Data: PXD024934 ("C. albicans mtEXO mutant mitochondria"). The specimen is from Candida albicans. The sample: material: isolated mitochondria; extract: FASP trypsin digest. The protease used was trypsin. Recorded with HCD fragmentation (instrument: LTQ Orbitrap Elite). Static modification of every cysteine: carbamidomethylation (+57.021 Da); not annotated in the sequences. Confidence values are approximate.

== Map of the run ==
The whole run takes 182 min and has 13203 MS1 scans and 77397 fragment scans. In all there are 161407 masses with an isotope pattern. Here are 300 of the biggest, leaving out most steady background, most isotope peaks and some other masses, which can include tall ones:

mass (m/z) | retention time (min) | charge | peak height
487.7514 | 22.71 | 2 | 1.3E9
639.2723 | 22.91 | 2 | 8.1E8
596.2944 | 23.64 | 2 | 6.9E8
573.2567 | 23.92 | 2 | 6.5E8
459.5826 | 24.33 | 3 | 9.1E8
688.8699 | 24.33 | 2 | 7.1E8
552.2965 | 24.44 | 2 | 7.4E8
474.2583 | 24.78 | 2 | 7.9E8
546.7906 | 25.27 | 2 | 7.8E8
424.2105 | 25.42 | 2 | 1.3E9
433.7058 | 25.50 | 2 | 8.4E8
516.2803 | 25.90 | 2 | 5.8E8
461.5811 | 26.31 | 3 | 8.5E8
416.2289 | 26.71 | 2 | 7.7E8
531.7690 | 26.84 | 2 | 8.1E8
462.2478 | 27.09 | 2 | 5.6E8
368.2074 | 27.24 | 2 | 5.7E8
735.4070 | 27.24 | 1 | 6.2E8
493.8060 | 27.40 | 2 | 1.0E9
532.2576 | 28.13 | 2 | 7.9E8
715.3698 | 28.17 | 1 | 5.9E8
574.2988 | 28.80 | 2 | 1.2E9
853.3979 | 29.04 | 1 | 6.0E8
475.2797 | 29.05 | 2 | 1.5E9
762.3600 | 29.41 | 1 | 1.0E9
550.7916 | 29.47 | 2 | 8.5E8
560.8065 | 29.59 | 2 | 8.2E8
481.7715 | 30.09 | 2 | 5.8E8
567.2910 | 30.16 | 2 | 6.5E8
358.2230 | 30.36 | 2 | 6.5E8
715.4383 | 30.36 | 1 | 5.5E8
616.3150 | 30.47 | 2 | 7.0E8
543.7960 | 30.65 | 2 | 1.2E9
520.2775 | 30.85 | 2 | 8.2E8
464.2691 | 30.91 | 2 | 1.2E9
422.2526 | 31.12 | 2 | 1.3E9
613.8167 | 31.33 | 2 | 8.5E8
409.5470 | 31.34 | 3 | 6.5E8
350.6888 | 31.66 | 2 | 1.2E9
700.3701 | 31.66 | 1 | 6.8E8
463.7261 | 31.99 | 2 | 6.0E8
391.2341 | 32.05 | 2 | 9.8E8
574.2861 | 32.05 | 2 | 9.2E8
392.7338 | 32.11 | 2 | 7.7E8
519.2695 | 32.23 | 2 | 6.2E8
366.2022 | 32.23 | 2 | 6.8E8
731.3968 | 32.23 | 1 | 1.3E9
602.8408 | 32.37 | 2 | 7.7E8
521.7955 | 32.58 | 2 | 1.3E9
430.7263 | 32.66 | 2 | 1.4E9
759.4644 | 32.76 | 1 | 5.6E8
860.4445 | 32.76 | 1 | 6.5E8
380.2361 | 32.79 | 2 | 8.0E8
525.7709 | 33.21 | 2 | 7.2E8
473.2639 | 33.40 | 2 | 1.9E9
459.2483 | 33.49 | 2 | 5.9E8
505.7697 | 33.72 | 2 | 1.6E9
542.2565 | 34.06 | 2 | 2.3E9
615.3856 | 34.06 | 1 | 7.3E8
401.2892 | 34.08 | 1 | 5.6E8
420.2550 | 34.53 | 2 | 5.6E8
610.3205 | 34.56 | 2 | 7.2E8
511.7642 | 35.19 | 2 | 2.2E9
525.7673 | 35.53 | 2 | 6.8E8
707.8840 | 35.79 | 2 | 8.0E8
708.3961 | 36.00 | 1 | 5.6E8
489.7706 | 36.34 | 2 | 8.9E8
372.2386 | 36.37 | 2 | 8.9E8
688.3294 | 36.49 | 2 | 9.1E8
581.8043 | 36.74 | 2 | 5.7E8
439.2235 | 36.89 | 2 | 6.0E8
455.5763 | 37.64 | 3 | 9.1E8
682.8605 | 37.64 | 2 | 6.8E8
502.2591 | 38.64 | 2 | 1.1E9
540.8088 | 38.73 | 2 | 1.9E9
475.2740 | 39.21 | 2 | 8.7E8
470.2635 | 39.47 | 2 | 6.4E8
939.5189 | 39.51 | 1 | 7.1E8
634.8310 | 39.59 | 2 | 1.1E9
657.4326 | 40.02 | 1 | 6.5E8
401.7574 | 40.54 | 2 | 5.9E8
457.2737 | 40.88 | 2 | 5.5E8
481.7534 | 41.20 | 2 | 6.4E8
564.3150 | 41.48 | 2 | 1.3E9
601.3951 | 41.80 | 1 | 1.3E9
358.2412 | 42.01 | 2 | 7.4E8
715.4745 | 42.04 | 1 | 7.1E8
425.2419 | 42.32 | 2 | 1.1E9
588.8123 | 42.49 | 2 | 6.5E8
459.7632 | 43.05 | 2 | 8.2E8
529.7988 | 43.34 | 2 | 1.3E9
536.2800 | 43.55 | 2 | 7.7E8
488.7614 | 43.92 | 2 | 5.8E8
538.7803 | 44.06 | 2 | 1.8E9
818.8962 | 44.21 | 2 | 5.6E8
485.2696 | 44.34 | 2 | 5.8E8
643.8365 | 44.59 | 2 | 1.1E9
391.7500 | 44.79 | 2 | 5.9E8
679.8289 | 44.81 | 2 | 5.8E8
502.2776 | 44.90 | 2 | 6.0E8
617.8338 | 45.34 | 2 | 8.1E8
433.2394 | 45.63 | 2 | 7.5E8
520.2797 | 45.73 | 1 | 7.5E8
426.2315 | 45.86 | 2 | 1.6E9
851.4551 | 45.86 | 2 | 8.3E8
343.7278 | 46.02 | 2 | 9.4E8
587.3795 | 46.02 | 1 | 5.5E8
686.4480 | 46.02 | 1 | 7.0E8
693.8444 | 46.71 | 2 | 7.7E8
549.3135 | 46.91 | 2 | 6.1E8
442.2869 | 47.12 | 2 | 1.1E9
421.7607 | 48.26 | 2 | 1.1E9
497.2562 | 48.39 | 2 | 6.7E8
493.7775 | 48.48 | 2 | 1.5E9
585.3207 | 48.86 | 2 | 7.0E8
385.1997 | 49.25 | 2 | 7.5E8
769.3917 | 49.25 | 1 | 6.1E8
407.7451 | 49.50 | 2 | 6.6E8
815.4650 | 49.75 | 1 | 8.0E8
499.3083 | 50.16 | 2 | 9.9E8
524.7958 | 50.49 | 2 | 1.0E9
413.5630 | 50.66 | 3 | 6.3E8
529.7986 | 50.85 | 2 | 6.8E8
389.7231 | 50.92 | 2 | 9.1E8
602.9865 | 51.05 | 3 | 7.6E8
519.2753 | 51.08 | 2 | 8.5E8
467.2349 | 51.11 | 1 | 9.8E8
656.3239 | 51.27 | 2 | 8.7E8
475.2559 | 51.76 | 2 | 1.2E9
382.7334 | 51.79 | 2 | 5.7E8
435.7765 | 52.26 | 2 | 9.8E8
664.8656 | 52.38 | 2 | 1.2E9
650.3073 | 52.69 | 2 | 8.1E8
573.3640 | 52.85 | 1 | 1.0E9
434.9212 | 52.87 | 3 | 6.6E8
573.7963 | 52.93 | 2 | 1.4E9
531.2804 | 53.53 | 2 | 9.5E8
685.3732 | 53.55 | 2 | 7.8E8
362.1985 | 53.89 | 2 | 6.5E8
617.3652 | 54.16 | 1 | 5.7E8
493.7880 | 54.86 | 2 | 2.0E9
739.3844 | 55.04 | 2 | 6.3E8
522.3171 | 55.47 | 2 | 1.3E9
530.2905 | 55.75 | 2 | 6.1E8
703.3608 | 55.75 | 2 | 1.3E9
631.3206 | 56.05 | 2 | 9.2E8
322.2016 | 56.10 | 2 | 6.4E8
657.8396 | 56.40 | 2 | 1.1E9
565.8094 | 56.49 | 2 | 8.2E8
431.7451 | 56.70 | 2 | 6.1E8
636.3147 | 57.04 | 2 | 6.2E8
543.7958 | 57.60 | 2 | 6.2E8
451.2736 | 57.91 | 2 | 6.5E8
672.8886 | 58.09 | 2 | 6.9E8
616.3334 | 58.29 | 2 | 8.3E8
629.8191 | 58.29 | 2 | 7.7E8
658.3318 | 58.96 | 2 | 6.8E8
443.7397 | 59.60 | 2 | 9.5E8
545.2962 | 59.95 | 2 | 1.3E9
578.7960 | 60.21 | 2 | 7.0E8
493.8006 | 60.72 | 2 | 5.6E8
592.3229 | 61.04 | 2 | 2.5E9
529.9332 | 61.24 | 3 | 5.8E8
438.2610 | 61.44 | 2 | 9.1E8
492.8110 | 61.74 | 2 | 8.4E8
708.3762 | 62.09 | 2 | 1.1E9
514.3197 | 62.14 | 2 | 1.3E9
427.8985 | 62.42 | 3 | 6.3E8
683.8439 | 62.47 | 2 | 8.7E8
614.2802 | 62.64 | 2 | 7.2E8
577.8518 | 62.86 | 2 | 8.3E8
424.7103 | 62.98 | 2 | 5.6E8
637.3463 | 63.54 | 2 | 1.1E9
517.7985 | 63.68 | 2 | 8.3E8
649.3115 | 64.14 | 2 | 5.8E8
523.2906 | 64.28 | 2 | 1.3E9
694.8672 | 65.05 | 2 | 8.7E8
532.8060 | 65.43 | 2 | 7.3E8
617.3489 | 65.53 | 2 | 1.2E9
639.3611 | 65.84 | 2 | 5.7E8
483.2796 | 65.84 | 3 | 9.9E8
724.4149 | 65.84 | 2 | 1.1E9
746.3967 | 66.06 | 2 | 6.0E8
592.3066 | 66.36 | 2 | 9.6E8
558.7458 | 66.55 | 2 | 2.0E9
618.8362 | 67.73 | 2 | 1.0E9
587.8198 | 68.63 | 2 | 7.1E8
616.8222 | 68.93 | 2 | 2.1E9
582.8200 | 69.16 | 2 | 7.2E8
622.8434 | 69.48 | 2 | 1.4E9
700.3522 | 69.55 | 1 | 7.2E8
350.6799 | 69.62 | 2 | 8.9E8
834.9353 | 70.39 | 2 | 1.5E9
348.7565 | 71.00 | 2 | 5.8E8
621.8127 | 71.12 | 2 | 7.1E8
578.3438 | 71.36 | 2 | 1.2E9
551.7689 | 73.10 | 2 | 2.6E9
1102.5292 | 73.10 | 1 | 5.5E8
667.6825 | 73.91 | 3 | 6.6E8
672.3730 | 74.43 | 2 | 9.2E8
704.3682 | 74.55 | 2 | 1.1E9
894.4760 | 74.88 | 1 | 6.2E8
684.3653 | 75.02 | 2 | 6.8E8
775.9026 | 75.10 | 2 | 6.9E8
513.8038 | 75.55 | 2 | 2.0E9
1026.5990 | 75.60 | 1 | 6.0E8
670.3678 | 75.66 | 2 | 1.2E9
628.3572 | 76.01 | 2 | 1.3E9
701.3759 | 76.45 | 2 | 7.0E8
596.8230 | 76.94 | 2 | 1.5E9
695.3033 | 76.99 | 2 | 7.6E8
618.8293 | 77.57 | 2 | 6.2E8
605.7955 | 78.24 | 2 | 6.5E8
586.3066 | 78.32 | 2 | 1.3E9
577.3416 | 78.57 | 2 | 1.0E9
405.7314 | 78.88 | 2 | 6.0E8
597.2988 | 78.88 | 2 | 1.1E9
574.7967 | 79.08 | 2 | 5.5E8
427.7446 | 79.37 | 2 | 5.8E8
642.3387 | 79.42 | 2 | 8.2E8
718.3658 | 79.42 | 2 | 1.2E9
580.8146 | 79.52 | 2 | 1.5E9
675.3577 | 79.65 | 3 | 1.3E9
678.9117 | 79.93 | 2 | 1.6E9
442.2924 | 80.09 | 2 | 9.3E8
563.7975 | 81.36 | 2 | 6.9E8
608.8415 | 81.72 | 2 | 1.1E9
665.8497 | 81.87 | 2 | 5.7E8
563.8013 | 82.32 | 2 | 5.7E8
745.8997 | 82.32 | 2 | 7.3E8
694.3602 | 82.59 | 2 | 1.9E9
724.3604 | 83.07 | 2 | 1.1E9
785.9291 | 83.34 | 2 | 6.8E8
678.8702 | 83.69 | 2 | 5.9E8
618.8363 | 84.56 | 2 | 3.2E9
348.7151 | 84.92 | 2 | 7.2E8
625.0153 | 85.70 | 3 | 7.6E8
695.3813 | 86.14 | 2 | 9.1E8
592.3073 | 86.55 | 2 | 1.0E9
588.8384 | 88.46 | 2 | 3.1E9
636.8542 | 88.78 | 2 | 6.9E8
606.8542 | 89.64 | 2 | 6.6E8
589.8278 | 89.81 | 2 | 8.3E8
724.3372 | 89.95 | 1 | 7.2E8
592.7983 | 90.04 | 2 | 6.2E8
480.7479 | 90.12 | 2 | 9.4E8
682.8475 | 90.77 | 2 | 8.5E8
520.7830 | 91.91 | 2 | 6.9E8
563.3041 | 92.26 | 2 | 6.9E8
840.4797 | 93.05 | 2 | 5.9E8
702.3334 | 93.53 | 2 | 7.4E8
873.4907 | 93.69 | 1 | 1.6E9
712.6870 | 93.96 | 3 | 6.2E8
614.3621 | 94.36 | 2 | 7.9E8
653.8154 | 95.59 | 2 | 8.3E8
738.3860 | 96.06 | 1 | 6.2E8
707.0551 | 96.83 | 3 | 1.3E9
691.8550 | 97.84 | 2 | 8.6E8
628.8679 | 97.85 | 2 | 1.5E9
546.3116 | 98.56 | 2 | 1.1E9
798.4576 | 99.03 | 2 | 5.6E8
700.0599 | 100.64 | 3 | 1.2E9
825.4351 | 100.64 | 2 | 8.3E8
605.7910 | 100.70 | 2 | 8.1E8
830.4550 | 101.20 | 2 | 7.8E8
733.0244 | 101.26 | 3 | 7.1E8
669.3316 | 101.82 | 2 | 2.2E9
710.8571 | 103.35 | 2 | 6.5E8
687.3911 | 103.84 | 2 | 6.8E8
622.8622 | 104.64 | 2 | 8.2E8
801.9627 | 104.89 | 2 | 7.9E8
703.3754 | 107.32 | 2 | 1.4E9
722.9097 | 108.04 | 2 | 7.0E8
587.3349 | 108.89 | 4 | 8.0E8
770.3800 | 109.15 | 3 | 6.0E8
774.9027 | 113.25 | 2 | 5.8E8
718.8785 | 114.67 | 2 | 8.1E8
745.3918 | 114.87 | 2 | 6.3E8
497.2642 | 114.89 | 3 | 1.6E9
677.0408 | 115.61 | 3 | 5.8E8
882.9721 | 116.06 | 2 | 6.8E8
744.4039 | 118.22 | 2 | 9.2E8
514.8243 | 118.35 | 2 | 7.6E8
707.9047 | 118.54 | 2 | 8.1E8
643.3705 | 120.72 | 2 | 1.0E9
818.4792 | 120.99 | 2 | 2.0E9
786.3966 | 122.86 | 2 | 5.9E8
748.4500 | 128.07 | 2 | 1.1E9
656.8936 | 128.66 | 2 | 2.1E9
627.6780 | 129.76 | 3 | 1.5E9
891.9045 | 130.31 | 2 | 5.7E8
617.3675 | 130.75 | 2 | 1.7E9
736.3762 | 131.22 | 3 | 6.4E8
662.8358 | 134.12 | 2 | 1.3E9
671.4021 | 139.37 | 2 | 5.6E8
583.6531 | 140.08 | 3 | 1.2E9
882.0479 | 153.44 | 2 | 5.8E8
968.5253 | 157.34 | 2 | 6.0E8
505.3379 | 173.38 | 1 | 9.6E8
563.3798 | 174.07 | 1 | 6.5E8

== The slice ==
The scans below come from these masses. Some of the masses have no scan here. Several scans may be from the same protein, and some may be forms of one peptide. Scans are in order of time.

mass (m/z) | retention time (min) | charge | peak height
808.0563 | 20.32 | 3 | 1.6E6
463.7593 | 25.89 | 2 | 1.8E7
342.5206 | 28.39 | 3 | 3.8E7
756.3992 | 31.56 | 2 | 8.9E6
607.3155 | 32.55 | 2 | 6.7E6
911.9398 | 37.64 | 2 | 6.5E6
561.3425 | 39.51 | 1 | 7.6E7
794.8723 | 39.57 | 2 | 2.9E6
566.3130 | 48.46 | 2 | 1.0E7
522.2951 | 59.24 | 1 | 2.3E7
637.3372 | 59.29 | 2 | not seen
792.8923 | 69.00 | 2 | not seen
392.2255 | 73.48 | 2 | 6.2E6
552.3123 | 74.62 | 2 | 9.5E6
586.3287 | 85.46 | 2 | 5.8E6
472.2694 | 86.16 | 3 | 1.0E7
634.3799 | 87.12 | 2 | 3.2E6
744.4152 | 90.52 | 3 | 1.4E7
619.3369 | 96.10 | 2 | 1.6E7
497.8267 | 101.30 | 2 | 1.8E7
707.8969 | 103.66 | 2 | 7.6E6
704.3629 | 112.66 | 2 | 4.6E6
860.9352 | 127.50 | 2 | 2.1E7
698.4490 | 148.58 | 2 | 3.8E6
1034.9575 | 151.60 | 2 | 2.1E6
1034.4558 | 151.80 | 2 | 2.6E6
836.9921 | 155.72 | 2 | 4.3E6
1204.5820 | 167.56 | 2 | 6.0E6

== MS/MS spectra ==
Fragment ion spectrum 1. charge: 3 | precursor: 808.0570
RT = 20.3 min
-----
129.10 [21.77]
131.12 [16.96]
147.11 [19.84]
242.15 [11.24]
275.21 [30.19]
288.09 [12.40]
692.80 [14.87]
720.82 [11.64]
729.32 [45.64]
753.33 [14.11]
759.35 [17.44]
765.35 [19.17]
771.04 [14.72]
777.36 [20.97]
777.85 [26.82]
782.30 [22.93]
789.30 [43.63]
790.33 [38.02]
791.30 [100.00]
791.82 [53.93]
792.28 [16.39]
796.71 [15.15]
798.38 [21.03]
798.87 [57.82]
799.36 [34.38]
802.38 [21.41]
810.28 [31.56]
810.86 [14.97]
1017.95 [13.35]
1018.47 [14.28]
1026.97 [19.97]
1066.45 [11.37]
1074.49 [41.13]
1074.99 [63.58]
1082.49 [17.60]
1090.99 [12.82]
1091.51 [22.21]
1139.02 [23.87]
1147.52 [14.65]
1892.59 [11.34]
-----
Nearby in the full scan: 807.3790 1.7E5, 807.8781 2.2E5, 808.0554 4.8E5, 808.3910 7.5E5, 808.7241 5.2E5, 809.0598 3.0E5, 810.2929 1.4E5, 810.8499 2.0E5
Annotated peaks: no assignments
Candidate: not identified

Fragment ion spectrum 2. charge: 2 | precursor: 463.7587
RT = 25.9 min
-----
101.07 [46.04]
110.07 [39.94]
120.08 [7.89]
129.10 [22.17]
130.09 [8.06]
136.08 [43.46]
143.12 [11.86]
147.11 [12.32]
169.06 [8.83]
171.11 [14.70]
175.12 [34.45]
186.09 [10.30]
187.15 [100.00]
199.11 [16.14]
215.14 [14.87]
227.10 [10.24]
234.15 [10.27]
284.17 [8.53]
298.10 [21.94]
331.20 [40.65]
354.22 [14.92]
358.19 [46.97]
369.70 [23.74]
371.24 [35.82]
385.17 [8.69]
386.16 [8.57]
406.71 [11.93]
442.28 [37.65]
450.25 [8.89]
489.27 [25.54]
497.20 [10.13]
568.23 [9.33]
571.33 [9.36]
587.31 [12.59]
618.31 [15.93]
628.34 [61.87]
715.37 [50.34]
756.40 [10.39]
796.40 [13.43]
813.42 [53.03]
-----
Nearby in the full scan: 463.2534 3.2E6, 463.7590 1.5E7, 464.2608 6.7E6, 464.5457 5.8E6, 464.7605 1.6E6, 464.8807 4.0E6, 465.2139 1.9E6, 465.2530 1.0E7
Annotated peaks: 101.07 = imm Q | 143.12 = a2 | 171.11 = b2 | 175.12 = y1 | 354.22 = y3-NH3 | 369.70 = y7-H2O++ | 371.24 = y3 | 442.28 = y4 | 571.33 = y5 | 628.34 = y6 | 756.40 = y7 | 796.40 = y8-NH3 | 813.42 = y8
Candidate: LGQGEAPVR (confidence 99%)
Protein: ATP-dependent RNA helicase MRH4, mitochondrial (MRH4, Q59S59)

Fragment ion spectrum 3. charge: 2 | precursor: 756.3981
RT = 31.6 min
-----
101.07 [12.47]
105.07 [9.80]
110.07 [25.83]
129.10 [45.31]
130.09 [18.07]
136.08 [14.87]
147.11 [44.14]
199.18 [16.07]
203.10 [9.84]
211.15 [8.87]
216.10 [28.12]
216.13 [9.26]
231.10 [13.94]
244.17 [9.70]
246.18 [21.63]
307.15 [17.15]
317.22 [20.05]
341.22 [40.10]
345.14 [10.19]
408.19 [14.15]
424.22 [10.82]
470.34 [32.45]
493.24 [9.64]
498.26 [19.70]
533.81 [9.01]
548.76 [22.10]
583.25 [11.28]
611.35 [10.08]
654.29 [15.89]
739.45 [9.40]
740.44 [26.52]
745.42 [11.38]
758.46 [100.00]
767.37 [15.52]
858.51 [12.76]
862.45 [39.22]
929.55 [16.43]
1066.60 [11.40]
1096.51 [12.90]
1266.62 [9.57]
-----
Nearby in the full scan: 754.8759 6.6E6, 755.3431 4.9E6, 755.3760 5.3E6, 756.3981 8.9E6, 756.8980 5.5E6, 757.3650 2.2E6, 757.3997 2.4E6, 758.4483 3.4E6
Annotated peaks: 101.07 = imm Q | 110.07 = imm H | 129.10 = y1-H2O | 130.09 = y1-NH3 | 147.11 = y1 | 216.10 = b2 | 246.18 = y2 | 317.22 = y3 | 345.14 = b3 | 533.81 = y10++ | 548.76 = b10++ | 583.25 = b5 | 654.29 = b6 | 745.42 = y7 | 767.37 = b7 | 858.51 = y8 | 929.55 = y9 | 1066.60 = y10 | 1096.51 = b10 | 1266.62 = b12
Candidate: SQETHALSNQVAVK (confidence 99%)
Protein: Cta3p (CTA3, A0A1D8PF53)

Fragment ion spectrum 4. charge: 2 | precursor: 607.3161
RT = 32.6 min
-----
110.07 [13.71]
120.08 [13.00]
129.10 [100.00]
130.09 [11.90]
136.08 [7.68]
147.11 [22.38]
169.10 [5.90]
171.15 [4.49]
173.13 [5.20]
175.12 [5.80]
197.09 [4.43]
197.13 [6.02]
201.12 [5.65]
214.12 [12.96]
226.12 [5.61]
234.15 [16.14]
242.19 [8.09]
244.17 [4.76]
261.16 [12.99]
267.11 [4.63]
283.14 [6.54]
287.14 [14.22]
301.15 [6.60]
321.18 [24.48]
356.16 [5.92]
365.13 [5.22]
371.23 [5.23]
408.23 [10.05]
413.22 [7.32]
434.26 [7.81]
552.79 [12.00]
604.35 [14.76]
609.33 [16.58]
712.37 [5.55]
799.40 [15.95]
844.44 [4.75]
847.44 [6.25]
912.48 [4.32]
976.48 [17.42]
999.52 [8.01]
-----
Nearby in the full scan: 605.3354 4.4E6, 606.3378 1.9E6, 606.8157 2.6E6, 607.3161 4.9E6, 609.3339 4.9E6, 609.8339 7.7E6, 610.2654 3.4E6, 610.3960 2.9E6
Annotated peaks: 110.07 = imm H | 129.10 = y1-H2O | 130.09 = y1-NH3 | 147.11 = y1 | 197.09 = b2-NH3 | 214.12 = b2 | 283.14 = b3-H2O | 301.15 = b3 | 413.22 = y3 | 712.37 = y6 | 799.40 = y7 | 912.48 = y8 | 999.52 = y9
Candidate: VNSLSGELHEK with an M+1 precursor (confidence 99%)
Protein: Cta3p (CTA3, A0A1D8PF53)

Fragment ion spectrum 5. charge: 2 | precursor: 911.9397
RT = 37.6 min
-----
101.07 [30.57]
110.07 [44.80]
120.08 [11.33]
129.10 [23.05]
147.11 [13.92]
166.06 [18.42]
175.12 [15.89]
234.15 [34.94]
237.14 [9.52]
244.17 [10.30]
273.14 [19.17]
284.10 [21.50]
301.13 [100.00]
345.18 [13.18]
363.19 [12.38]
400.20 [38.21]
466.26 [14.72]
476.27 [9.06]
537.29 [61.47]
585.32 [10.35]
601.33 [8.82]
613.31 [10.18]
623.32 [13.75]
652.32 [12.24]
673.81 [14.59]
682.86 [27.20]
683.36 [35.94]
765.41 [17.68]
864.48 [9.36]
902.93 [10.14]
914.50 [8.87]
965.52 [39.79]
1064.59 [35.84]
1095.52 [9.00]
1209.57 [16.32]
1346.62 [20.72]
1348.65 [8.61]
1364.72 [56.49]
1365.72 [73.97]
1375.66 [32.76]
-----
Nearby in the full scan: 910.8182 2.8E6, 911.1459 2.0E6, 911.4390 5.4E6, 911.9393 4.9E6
Annotated peaks: 101.07 = imm Q | 110.07 = imm H | 120.08 = imm F | 129.10 = y1-H2O | 147.11 = y1 | 234.15 = y2 | 345.18 = y3-H2O | 363.19 = y3 | 476.27 = y4 | 585.32 = a5 | 613.31 = b5 | 673.81 = b12++ | 902.93 = precursor-NH3++ | 1095.52 = y10 | 1209.57 = y11 | 1346.62 = b12
Candidate: FSQLHNDTSTTNIESK with an M+1 precursor (confidence 90%)
Protein: ATP-dependent RNA helicase MRH4, mitochondrial (MRH4, Q59S59)

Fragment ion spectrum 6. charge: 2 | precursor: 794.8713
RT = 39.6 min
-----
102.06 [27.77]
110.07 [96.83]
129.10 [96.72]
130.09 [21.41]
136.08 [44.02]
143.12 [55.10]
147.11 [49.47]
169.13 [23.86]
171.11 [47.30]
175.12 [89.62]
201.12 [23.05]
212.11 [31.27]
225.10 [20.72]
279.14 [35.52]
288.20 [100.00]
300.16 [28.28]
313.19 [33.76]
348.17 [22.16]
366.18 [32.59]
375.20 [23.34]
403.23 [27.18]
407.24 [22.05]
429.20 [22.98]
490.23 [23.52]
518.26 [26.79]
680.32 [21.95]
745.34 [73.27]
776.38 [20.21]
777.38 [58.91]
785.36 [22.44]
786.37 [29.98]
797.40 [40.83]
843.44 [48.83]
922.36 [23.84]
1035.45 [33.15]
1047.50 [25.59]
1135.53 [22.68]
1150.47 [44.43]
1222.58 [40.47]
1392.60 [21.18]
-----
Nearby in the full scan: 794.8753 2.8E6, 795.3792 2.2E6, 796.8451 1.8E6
Annotated peaks: 102.06 = imm E | 169.13 = a2 | 175.12 = y1 | 300.16 = int LEG | 375.20 = y3 | 490.23 = y4 | 745.34 = y13++ | 922.36 = y8 | 1035.45 = y9 | 1150.47 = y10 | 1392.60 = y12
Candidate: VPNKDLEGMDDAER (confidence 99%)
Protein: ATP-dependent RNA helicase MRH4, mitochondrial (MRH4, Q59S59)

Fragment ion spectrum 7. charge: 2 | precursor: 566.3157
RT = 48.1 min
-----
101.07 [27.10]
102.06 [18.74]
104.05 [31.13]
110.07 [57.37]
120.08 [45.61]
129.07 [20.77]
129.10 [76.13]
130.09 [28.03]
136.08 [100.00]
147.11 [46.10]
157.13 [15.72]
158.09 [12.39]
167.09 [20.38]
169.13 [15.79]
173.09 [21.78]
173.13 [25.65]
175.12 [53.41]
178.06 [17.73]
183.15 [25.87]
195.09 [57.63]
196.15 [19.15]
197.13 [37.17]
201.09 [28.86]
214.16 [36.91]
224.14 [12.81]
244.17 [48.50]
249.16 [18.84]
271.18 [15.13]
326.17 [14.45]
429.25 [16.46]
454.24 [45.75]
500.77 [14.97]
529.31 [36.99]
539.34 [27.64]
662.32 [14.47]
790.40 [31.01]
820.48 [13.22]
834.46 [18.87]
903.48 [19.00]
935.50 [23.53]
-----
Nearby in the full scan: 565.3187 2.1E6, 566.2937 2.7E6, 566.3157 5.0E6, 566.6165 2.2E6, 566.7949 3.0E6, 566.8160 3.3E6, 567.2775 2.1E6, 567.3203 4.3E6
Annotated peaks: 101.07 = a1 | 129.10 = y1-H2O | 130.09 = y1-NH3 | 136.08 = imm Y | 147.11 = y1 | 214.16 = a2 | 224.14 = b2-H2O | 244.17 = y2 | 429.25 = y4
Candidate: QLYNAIGQPK (confidence 90%)
Protein: tRNA-dihydrouridine(16/17) synthase [NAD(P)(+)] (CAALFM_C209500WA, A0A1D8PIH5)

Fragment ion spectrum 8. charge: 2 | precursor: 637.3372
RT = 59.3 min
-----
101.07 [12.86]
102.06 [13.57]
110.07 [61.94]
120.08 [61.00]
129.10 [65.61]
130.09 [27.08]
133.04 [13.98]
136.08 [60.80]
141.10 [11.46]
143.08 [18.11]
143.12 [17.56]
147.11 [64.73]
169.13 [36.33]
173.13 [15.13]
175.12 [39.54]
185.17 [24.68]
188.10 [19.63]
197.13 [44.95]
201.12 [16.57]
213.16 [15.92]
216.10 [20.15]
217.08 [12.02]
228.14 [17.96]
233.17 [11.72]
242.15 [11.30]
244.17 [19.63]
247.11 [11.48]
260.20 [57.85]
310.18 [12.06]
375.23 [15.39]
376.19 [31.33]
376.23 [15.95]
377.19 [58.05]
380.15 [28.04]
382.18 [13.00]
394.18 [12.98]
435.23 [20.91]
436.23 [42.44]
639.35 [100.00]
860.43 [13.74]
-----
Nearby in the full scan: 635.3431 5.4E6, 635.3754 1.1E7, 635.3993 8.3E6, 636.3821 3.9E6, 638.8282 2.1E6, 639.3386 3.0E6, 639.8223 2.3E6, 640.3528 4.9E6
Annotated peaks: no assignments
Candidate: unidentified

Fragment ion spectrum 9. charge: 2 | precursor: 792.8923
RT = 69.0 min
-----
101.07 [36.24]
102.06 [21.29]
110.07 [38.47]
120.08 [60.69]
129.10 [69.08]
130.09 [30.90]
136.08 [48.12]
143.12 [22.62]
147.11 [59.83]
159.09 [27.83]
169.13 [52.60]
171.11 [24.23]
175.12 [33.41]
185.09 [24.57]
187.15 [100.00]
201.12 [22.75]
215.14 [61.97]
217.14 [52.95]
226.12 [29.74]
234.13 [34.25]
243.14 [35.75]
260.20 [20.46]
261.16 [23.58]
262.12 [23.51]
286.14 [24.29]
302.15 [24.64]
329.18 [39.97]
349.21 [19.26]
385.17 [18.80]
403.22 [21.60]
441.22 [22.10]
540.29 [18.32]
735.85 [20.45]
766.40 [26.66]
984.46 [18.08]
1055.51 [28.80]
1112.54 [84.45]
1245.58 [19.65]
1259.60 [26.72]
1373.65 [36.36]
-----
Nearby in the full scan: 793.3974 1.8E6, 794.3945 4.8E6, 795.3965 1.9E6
Annotated peaks: 101.07 = imm Q | 120.08 = imm F | 129.10 = y1-H2O | 130.09 = y1-NH3 | 136.08 = imm Y | 147.11 = y1 | 260.20 = y2 | 735.85 = y13++ | 984.46 = y9 | 1245.58 = y11 | 1373.65 = y12
Candidate: LPQNFTYDNSGSLK with an M+1 precursor (confidence 90%)
Protein: tRNA modification protein (MTO1, Q5A7B1)

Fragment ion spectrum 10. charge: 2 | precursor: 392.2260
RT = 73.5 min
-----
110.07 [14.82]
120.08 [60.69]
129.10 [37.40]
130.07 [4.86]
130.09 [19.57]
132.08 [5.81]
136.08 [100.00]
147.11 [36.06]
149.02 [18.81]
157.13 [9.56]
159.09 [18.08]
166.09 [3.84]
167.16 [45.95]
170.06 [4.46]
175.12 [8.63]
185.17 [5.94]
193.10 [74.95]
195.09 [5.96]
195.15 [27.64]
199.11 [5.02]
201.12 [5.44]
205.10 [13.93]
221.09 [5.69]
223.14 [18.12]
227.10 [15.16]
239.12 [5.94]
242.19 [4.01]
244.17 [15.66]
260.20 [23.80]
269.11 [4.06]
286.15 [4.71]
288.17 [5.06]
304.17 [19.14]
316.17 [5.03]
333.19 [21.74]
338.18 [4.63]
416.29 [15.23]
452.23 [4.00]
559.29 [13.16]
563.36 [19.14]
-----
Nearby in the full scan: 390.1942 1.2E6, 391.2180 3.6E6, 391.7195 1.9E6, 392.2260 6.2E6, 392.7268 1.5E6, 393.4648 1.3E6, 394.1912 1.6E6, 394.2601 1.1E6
Annotated peaks: 120.08 = imm F | 129.10 = y1-H2O | 130.09 = y1-NH3 | 136.08 = imm Y | 147.11 = y1 | 193.10 = a2 | 205.10 = int FG | 221.09 = b2 | 242.19 = y2-H2O | 260.20 = y2 | 304.17 = int FGV | 416.29 = y4 | 563.36 = y5
Candidate: GYFGVLK (confidence 65%)
Protein: Uncharacterized protein (CAALFM_C300210CA, Q5A7L7), if the peptide is right

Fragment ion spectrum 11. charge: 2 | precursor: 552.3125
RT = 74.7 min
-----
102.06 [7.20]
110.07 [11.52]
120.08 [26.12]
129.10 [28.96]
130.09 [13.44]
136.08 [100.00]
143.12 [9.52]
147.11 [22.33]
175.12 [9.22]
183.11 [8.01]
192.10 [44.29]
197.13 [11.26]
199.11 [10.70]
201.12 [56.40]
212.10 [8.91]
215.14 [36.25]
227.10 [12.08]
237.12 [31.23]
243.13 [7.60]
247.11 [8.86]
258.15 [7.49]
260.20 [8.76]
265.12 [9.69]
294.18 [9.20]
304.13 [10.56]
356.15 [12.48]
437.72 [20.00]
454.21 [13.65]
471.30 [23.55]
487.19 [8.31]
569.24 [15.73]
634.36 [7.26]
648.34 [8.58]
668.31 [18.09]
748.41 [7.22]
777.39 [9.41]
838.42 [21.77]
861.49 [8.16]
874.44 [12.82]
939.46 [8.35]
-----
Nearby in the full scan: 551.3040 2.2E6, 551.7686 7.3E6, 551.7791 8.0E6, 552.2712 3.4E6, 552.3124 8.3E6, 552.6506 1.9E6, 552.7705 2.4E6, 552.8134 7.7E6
Annotated peaks: 102.06 = a1 | 129.10 = y1-H2O | 130.09 = y1-NH3 | 136.08 = imm Y | 147.11 = y1 | 215.14 = a2 | 243.13 = b2 | 260.20 = y2 | 471.30 = y4 | 634.36 = y5 | 748.41 = y6 | 861.49 = y7
Candidate: EILNYPNLK (confidence 99%)
Protein: tRNA modification protein (MTO1, Q5A7B1)
Another precursor seems to contribute: YTGIVDCFK [z=2] - 265.12 = b2 | 294.18 = y2 | 454.21 = y3 | 569.24 = y4 | 668.31 = y5 | 838.42 = y7 | 939.46 = y8

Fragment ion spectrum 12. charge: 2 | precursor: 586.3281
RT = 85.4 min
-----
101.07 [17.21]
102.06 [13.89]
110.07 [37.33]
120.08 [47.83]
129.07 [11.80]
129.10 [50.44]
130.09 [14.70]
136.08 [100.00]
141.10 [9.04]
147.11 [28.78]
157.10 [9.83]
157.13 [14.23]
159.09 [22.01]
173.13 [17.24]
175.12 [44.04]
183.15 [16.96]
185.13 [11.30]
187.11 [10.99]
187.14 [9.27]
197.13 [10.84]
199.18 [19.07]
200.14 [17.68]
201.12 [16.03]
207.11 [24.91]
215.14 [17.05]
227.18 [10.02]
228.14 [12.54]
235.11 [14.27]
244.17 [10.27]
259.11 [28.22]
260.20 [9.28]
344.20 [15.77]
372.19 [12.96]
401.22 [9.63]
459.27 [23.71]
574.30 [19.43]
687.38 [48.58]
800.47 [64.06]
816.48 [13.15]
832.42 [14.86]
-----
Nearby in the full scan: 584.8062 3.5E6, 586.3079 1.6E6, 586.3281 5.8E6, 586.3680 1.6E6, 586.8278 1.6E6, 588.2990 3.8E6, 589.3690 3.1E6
Annotated peaks: 175.12 = y1 | 259.11 = b3 | 344.20 = y6++ | 372.19 = b4 | 459.27 = y4 | 574.30 = y5 | 687.38 = y6 | 800.47 = y7
Candidate: GSNILLDNIGR (confidence 99%)
Protein: Cyclin-dependent serine/threonine protein kinase (CAALFM_C302260CA, Q5AJH3)

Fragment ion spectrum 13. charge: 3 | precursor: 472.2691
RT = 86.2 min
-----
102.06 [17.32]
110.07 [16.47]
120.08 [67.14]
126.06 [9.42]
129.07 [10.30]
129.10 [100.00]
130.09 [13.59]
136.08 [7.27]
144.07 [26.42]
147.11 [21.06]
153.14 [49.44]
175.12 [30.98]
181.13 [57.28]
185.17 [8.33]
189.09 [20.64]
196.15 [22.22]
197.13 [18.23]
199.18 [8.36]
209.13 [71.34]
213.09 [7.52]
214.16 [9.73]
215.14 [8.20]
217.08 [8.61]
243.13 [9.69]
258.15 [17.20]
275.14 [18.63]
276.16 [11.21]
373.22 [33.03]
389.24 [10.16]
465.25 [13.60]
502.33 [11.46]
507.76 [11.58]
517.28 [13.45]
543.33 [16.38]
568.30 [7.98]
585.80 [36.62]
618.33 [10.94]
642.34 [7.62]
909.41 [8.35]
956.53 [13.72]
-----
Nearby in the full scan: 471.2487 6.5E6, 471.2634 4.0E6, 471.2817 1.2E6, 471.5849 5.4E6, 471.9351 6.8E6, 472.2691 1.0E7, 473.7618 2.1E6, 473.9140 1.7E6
Annotated peaks: 102.06 = imm E | 129.10 = y1-H2O | 130.09 = y1-NH3 | 147.11 = y1 | 189.09 = a2 | 217.08 = b2 | 258.15 = y2-H2O | 276.16 = y2 | 389.24 = y3 | 502.33 = y4 | 956.53 = y8
Candidate: DTLKPDLELIEK with an M+1 precursor (confidence 90%)
Protein: Regulator of cytoskeleton and endocytosis RVS167 (RVS167, Q59LF3)

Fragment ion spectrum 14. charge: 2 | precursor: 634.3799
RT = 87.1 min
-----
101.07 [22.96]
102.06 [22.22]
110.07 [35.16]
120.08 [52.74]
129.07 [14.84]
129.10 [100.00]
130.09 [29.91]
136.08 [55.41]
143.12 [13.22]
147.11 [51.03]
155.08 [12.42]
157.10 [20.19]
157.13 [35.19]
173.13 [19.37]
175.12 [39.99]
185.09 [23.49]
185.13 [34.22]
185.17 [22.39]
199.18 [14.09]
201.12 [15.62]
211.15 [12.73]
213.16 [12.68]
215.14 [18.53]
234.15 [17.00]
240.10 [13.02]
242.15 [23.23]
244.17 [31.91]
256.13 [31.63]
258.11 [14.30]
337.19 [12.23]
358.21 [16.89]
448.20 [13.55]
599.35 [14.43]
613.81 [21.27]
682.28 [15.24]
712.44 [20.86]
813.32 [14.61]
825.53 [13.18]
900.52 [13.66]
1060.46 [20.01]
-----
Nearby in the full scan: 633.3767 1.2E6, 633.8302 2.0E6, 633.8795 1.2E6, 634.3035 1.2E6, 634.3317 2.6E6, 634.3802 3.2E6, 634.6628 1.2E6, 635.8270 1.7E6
Annotated peaks: 101.07 = imm Q | 102.06 = imm E | 129.10 = y1-H2O | 130.09 = y1-NH3 | 147.11 = y1 | 157.13 = a2 | 185.13 = b2 | 244.17 = y2 | 358.21 = y3 | 599.35 = y5 | 712.44 = y6 | 825.53 = y7
Candidate: LAEQLLQLNPK with an M+1 precursor (confidence 99%)
Protein: Cyclin-dependent serine/threonine protein kinase (CAALFM_C302260CA, Q5AJH3)

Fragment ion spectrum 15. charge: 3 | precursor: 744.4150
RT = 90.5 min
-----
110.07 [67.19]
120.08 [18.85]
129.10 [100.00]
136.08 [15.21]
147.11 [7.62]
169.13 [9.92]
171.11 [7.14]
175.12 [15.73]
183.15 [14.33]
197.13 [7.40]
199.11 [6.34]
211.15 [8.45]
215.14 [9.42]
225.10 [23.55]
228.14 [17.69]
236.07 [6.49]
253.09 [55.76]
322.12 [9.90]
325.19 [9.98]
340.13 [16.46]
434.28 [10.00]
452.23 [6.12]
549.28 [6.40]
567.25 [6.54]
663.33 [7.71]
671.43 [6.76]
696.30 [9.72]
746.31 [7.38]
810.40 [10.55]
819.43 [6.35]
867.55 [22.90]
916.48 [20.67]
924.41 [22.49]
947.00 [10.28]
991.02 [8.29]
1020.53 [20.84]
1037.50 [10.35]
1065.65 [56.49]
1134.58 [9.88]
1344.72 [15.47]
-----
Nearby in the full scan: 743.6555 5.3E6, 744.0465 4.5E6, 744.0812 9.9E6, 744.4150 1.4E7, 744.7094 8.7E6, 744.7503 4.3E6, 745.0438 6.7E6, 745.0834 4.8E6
Annotated peaks: 110.07 = imm H | 175.12 = y1 | 225.10 = b2 | 322.12 = b3-NH3 | 325.19 = int PVQ | 434.28 = y8++ | 452.23 = b4 | 567.25 = b5 | 671.43 = y6 | 696.30 = b6 | 867.55 = y8 | 924.41 = b8 | 1037.50 = b9 | 1065.65 = y10
Candidate: HSNIDEIDIKPTPVQIAAIR with an M+1 precursor (confidence 99%)
Protein: ATP-dependent RNA helicase MRH4, mitochondrial (MRH4, Q59S59)

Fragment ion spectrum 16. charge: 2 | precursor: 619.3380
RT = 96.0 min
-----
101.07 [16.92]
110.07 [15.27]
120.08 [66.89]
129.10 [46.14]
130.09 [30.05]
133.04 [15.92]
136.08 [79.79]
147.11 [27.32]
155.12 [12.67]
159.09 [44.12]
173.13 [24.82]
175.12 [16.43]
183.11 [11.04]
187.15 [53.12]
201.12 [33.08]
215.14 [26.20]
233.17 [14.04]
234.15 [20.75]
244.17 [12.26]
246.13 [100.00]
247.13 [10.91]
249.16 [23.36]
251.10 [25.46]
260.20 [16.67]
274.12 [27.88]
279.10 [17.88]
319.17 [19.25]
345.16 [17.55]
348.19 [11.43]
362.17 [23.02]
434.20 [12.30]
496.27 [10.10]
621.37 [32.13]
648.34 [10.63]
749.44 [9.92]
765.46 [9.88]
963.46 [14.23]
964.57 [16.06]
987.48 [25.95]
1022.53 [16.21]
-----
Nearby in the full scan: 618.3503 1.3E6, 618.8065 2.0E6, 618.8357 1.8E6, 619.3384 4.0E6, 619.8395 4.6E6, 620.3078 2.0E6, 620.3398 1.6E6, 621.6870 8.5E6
Annotated peaks: 101.07 = imm Q | 129.10 = y1-H2O | 130.09 = y1-NH3 | 133.04 = a1 | 136.08 = imm Y | 147.11 = y1 | 234.15 = y2 | 246.13 = a2 | 274.12 = b2 | 345.16 = b3 | 348.19 = int ALY | 765.46 = y7
Candidate: CLAQALYAISK (confidence 99%)
Protein: ATP-dependent RNA helicase MRH4, mitochondrial (MRH4, Q59S59)

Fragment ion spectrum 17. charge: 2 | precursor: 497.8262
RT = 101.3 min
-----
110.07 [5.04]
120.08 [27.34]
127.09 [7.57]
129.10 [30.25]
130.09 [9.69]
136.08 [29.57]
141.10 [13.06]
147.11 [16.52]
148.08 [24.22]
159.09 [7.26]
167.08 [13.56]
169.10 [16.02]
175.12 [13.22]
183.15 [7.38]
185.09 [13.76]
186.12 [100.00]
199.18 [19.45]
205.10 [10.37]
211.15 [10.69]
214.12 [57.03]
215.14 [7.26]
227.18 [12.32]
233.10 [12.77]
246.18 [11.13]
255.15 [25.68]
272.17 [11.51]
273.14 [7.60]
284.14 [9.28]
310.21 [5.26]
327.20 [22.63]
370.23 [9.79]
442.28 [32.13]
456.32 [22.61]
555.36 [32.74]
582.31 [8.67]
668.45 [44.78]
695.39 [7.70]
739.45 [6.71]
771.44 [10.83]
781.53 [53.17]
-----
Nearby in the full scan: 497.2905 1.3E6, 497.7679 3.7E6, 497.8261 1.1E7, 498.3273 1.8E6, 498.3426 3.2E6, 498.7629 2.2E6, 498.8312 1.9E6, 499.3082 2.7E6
Annotated peaks: 175.12 = y1 | 183.15 = int LP-CO | 186.12 = a2 | 199.18 = int IL-CO | 211.15 = int LP | 214.12 = b2 | 227.18 = int IL | 255.15 = y2-NH3 | 272.17 = y2 | 327.20 = b3 | 442.28 = y4 | 555.36 = y5 | 668.45 = y6 | 781.53 = y7
Candidate: NVILLGLPR (confidence 99%)
Protein: ATP-dependent RNA helicase MRH4, mitochondrial (MRH4, Q59S59)

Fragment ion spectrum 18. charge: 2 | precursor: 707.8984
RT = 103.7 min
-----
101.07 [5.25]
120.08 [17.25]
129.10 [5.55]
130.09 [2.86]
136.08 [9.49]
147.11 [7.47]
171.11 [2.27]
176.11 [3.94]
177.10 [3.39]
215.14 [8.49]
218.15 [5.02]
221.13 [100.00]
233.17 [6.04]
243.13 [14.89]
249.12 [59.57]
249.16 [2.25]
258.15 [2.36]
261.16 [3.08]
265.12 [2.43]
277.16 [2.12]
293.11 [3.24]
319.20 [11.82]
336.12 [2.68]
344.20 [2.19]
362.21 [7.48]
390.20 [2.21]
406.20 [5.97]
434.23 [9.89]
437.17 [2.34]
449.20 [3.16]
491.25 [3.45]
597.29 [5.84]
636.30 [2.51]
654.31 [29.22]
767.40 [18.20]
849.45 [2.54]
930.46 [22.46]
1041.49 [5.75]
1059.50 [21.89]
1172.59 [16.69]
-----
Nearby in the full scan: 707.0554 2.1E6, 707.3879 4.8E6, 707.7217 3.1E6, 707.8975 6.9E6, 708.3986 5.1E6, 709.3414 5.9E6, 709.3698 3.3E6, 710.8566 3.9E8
Annotated peaks: 129.10 = y1-H2O | 130.09 = y1-NH3 | 147.11 = y1 | 171.11 = b2 | 258.15 = b3
Candidate: LGSLNAEIVELEK (confidence 60%); alternatively FIRAETLVSNHK (confidence 5%)
More than one peptide fits the precursor and some of the fragments.
Protein: Cta3p (CTA3, A0A1D8PF53), if the peptide is right

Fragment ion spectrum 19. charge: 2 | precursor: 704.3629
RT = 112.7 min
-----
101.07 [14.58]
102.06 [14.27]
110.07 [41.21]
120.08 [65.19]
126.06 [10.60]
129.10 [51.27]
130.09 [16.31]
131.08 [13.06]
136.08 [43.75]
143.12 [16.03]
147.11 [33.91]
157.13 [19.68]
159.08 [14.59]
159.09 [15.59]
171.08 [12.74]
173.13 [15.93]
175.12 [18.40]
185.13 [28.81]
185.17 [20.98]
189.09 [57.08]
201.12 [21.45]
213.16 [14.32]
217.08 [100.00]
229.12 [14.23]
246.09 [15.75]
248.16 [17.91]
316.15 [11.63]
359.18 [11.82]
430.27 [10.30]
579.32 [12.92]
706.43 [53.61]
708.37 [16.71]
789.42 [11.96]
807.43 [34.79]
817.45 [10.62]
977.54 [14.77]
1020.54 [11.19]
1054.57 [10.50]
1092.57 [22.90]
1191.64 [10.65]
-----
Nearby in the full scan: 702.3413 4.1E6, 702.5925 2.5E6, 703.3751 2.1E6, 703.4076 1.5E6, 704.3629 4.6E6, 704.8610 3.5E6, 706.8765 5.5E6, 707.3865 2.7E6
Annotated peaks: 102.06 = imm E | 129.10 = y1-H2O | 130.09 = y1-NH3 | 147.11 = y1 | 189.09 = a2 | 217.08 = b2 | 248.16 = y2 | 316.15 = b3 | 579.32 = y5 | 708.37 = y6 | 789.42 = y7-H2O | 807.43 = y7 | 977.54 = y9 | 1092.57 = y10 | 1191.64 = y11
Candidate: SEVDGIVESMITK (confidence 90%)
Protein: ATP-dependent RNA helicase MRH4, mitochondrial (MRH4, Q59S59)

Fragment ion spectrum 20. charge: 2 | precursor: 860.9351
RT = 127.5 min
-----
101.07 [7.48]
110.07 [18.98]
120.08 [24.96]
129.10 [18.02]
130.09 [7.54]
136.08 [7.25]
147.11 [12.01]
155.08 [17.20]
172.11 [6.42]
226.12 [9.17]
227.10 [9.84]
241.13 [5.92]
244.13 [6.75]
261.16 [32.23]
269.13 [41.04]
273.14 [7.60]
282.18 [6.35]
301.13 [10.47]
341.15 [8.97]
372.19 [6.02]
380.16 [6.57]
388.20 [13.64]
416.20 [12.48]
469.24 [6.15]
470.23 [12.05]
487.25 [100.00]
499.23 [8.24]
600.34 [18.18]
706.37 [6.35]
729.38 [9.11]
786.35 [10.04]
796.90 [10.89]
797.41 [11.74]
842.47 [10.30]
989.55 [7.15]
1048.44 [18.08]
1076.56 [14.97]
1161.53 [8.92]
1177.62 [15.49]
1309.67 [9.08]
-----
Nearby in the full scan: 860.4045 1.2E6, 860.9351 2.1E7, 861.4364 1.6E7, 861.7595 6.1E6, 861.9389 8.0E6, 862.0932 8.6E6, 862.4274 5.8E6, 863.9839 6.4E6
Annotated peaks: 101.07 = a2 | 120.08 = imm F | 129.10 = y1-H2O | 130.09 = y1-NH3 | 147.11 = y1 | 155.08 = int PG | 226.12 = b3 | 227.10 = int PE | 244.13 = y2-NH3 | 261.16 = y2 | 269.13 = int PGN | 341.15 = int PEN | 372.19 = y3-H2O | 380.16 = b5-NH3 | 416.20 = int PGNF | 469.24 = y4-H2O | 470.23 = y4-NH3 | 487.25 = y4 | 600.34 = y5 | 729.38 = y6 | 796.90 = y14++ | 797.41 = y14++ M+1 | 842.47 = y7 | 1076.56 = y9 | 1177.62 = y10
Candidate: GAPGNFTSFLELPENK (confidence 99%)
Protein: ATP-dependent RNA helicase MRH4, mitochondrial (MRH4, Q59S59)
Another precursor seems to contribute: HYLEQDFDLISSQSTLHAGFFK [z=3] - 301.13 = b2 | 706.37 = y6 | 786.35 = b6 | 1048.44 = b8 | 1161.53 = b9 | 1309.67 = y12

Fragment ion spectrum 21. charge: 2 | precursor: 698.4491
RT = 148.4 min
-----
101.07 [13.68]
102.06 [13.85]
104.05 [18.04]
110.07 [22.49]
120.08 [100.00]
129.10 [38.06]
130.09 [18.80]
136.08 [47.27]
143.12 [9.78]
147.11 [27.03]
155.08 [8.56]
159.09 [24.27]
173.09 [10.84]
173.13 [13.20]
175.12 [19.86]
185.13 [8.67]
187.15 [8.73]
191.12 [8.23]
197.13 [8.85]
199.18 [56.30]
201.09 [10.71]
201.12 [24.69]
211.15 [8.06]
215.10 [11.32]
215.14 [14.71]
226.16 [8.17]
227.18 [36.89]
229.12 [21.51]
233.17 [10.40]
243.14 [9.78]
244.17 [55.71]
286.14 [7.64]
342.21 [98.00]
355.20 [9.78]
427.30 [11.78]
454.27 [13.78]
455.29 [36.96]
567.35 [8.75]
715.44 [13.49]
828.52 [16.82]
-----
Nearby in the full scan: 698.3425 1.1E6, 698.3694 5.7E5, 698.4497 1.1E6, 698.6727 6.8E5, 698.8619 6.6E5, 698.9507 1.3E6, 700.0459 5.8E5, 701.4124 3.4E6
Annotated peaks: 129.10 = y1-H2O | 130.09 = y1-NH3 | 147.11 = y1 | 199.18 = a2 | 226.16 = y2-H2O | 227.18 = b2 | 244.17 = y2 | 342.21 = b3 | 427.30 = a4 | 455.29 = b4 | 715.44 = y7 | 828.52 = y8
Candidate: LLDLILVSATIPK (confidence 99%)
Protein: ATP-dependent RNA helicase MRH4, mitochondrial (MRH4, Q59S59)

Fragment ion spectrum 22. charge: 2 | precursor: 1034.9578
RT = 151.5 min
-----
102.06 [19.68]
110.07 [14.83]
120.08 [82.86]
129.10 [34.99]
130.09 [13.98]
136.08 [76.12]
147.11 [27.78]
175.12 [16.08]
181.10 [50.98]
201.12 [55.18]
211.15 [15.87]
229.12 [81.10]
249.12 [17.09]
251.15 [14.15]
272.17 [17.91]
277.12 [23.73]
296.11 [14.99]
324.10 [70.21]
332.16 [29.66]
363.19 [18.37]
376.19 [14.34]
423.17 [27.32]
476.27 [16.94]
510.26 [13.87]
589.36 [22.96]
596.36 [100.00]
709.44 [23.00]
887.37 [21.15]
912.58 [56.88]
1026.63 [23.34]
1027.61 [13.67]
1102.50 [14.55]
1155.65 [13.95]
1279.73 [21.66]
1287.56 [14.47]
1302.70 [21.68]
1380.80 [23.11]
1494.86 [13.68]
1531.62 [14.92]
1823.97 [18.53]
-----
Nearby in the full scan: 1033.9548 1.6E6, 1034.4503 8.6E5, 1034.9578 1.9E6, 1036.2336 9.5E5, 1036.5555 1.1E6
Annotated peaks: 102.06 = imm E | 120.08 = imm F | 129.10 = y1-H2O | 130.09 = y1-NH3 | 136.08 = imm Y | 147.11 = y1 | 296.11 = a2 | 324.10 = b2 | 376.19 = int LFD | 423.17 = b3 | 510.26 = y4 | 887.37 = y7
Candidate: YCVLDEADTLFDDSFEK with an M+2 precursor (confidence 90%)
Protein: ATP-dependent RNA helicase MRH4, mitochondrial (MRH4, Q59S59)

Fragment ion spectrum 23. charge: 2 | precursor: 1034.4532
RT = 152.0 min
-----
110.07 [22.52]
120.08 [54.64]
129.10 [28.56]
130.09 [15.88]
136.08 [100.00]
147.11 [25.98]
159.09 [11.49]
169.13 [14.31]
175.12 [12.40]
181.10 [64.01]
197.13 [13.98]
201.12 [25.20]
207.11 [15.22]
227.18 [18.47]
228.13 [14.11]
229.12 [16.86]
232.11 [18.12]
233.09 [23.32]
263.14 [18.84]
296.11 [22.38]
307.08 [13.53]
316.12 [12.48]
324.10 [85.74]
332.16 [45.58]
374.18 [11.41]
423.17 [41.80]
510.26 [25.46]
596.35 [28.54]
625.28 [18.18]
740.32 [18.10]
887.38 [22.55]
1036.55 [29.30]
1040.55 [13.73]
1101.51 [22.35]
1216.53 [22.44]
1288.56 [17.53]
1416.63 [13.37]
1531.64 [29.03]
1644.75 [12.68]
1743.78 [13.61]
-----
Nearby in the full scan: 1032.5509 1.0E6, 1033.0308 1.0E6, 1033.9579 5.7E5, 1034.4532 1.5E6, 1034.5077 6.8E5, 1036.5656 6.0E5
Annotated peaks: 120.08 = imm F | 129.10 = y1-H2O | 130.09 = y1-NH3 | 136.08 = imm Y | 147.11 = y1 | 201.12 = int LD-CO | 229.12 = int LD | 296.11 = a2 | 316.12 = int DEA | 324.10 = b2 | 423.17 = b3 | 510.26 = y4 | 625.28 = y5 | 740.32 = y6 | 887.38 = y7 | 1101.51 = y9 | 1216.53 = y10 | 1416.63 = y12 | 1531.64 = y13 | 1644.75 = y14 | 1743.78 = y15
Candidate: YCVLDEADTLFDDSFEK with an M+1 precursor (confidence 99%)
Protein: ATP-dependent RNA helicase MRH4, mitochondrial (MRH4, Q59S59)

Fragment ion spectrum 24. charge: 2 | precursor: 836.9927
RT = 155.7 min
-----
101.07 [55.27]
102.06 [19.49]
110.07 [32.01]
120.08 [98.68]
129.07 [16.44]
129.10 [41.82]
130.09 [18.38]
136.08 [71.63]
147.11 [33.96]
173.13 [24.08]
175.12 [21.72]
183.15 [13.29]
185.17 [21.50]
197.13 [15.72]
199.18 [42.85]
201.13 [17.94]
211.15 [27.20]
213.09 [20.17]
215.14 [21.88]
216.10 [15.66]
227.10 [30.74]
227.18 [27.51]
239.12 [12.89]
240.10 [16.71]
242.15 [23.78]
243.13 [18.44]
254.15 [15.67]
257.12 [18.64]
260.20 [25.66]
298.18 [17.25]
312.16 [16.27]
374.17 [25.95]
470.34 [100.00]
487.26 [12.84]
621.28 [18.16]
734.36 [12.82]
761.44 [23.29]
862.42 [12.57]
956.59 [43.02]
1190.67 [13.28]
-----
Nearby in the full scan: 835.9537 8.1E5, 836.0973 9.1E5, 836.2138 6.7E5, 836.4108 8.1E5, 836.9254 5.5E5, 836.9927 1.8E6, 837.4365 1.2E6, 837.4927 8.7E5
Annotated peaks: 101.07 = imm Q | 102.06 = imm E | 120.08 = imm F | 129.10 = y1-H2O | 130.09 = y1-NH3 | 147.11 = y1 | 199.18 = a2 | 227.18 = b2 | 260.20 = y2 | 374.17 = int FPE | 470.34 = y4 | 487.26 = int PEFI | 956.59 = y8
Candidate: LLQQSFPEFIPLLK (confidence 90%)
Protein: rRNA-processing protein (SAS10, A0A1D8PLN1)

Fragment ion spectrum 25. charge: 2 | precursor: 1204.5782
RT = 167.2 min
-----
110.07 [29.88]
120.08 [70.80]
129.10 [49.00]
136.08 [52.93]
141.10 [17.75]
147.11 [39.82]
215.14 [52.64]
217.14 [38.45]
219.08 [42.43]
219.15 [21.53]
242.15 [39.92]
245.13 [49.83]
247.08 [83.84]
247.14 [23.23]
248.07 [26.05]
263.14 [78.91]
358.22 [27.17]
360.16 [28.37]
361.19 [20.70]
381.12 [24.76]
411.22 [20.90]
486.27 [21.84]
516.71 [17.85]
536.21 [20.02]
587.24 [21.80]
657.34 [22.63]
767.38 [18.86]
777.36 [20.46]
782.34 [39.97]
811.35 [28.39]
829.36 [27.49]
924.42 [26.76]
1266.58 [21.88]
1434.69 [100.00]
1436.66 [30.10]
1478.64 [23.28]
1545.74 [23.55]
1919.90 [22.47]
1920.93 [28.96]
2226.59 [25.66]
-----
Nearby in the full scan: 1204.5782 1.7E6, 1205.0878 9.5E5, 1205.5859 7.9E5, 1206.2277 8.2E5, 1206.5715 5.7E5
Annotated peaks: 120.08 = imm F | 129.10 = y1-H2O | 147.11 = y1 | 219.08 = a2 | 247.08 = b2 | 358.22 = int PFL | 360.16 = b3 | 486.27 = int LQPF | 782.34 = y7 | 1266.58 = y11 | 1434.69 = y13 | 1545.74 = y14-H2O | 1920.93 = y17
Candidate: DMLQPFLQ(deam)PAELIENDDFGSK (confidence 60%); alternatively DMLQ(deam)PFLQPAELIENDDFGSK (confidence 5%); alternatively DMLQPFLQPAELIENDDFGSK with an M+1 precursor (confidence 5%)
The 1 Da shift has two readings: isotope or deamidation.
Protein: ATP-dependent RNA helicase MRH4, mitochondrial (MRH4, Q59S59), if the peptide is right

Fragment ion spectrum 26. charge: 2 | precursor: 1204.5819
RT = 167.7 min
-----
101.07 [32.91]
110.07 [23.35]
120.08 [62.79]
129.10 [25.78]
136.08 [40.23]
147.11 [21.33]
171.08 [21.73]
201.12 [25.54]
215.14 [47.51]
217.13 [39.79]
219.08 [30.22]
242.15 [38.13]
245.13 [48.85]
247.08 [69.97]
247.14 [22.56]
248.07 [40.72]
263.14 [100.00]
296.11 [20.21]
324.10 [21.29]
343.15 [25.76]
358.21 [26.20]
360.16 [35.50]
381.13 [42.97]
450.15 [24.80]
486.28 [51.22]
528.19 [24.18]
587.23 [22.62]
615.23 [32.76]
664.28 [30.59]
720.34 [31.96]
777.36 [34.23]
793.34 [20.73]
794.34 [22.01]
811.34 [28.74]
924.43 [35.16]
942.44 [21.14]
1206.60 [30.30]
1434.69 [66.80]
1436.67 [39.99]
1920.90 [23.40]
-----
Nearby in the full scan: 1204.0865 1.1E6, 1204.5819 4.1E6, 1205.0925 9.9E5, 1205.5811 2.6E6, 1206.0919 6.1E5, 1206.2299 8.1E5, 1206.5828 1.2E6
Annotated peaks: 101.07 = imm Q | 120.08 = imm F | 129.10 = y1-H2O | 147.11 = y1 | 219.08 = a2 | 247.08 = b2 | 358.21 = int PFL | 360.16 = b3 | 1434.69 = y13
Candidate: DMLQPFLQPAELIENDDFGSK with an M+1 precursor (confidence 20%); alternatively DMLQPFLQ(deam)PAELIENDDFGSK (confidence 5%)
The 1 Da shift has two readings: isotope or deamidation.
Protein: ATP-dependent RNA helicase MRH4, mitochondrial (MRH4, Q59S59), if the peptide is right

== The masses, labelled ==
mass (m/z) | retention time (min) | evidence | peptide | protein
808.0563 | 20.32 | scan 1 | not assigned | -
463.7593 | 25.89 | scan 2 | LGQGEAPVR | MRH4
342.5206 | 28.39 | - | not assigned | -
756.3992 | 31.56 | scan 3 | SQETHALSNQVAVK | CTA3
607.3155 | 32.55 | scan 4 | VNSLSGELHEK with an M+1 precursor | CTA3
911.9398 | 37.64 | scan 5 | FSQLHNDTSTTNIESK with an M+1 precursor | MRH4
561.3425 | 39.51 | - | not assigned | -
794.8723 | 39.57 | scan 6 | VPNKDLEGMDDAER | MRH4
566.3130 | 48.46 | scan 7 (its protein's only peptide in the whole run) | QLYNAIGQPK | tRNA-dihydrouridine(16/17) synthase [NAD(P)(+)] (A0A1D8PIH5) (rests on one peptide)
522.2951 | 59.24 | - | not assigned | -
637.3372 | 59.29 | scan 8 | not assigned | -
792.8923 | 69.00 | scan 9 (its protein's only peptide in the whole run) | LPQNFTYDNSGSLK with an M+1 precursor | MTO1 (rests on one peptide)
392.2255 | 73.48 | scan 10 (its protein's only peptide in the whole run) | GYFGVLK (uncertain) | Uncharacterized protein (Q5A7L7), if the peptide is right (rests on one peptide)
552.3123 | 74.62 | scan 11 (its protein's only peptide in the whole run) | EILNYPNLK | MTO1 (rests on one peptide)
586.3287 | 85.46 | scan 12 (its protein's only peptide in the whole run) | GSNILLDNIGR | Cyclin-dependent serine/threonine protein kinase (Q5AJH3) (rests on one peptide)
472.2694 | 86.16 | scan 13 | DTLKPDLELIEK with an M+1 precursor | RVS167
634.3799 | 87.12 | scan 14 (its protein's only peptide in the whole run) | LAEQLLQLNPK with an M+1 precursor | Cyclin-dependent serine/threonine protein kinase (Q5AJH3) (rests on one peptide)
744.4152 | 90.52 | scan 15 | HSNIDEIDIKPTPVQIAAIR with an M+1 precursor | MRH4
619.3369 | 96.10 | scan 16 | CLAQALYAISK | MRH4
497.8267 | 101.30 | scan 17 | NVILLGLPR | MRH4
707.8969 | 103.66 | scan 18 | LGSLNAEIVELEK (uncertain) | CTA3, if the peptide is right
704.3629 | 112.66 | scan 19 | SEVDGIVESMITK | MRH4
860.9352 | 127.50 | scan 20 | GAPGNFTSFLELPENK | MRH4
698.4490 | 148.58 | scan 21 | LLDLILVSATIPK | MRH4
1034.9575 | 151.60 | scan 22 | YCVLDEADTLFDDSFEK with an M+2 precursor | MRH4
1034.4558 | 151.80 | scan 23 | YCVLDEADTLFDDSFEK with an M+1 precursor | MRH4
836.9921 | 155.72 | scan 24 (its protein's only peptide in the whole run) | LLQQSFPEFIPLLK | SAS10 (rests on one peptide)
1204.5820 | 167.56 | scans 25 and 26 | DMLQPFLQ(deam)PAELIENDDFGSK (uncertain) | MRH4, if the peptide is right

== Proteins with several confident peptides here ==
- Scans 2, 5, 6, 15, 16, 17, 19, 20, 21, 22 and 23: 10 peptides of ATP-dependent RNA helicase MRH4, mitochondrial (MRH4, Q59S59). These scans cover residues 47-62, 94-113, 123-136, 231-246, 255-263, 305-321, 333-345, 395-405, 424-436 and 499-507 of its 555 residues. Scans 25 and 26 may belong here too.
- Scans 3 and 4: 2 peptides of Cta3p (CTA3, A0A1D8PF53). These scans cover residues 709-719 and 755-768 of its 1296 residues. Scan 18 may belong here too.
- Scans 9 and 11: 2 peptides of tRNA modification protein (MTO1, Q5A7B1). These scans cover residues 142-150 and 620-633 of its 695 residues.
- Scans 12 and 14: 2 peptides of Cyclin-dependent serine/threonine protein kinase (CAALFM_C302260CA, Q5AJH3). These scans cover residues 303-313 and 441-451 of its 586 residues.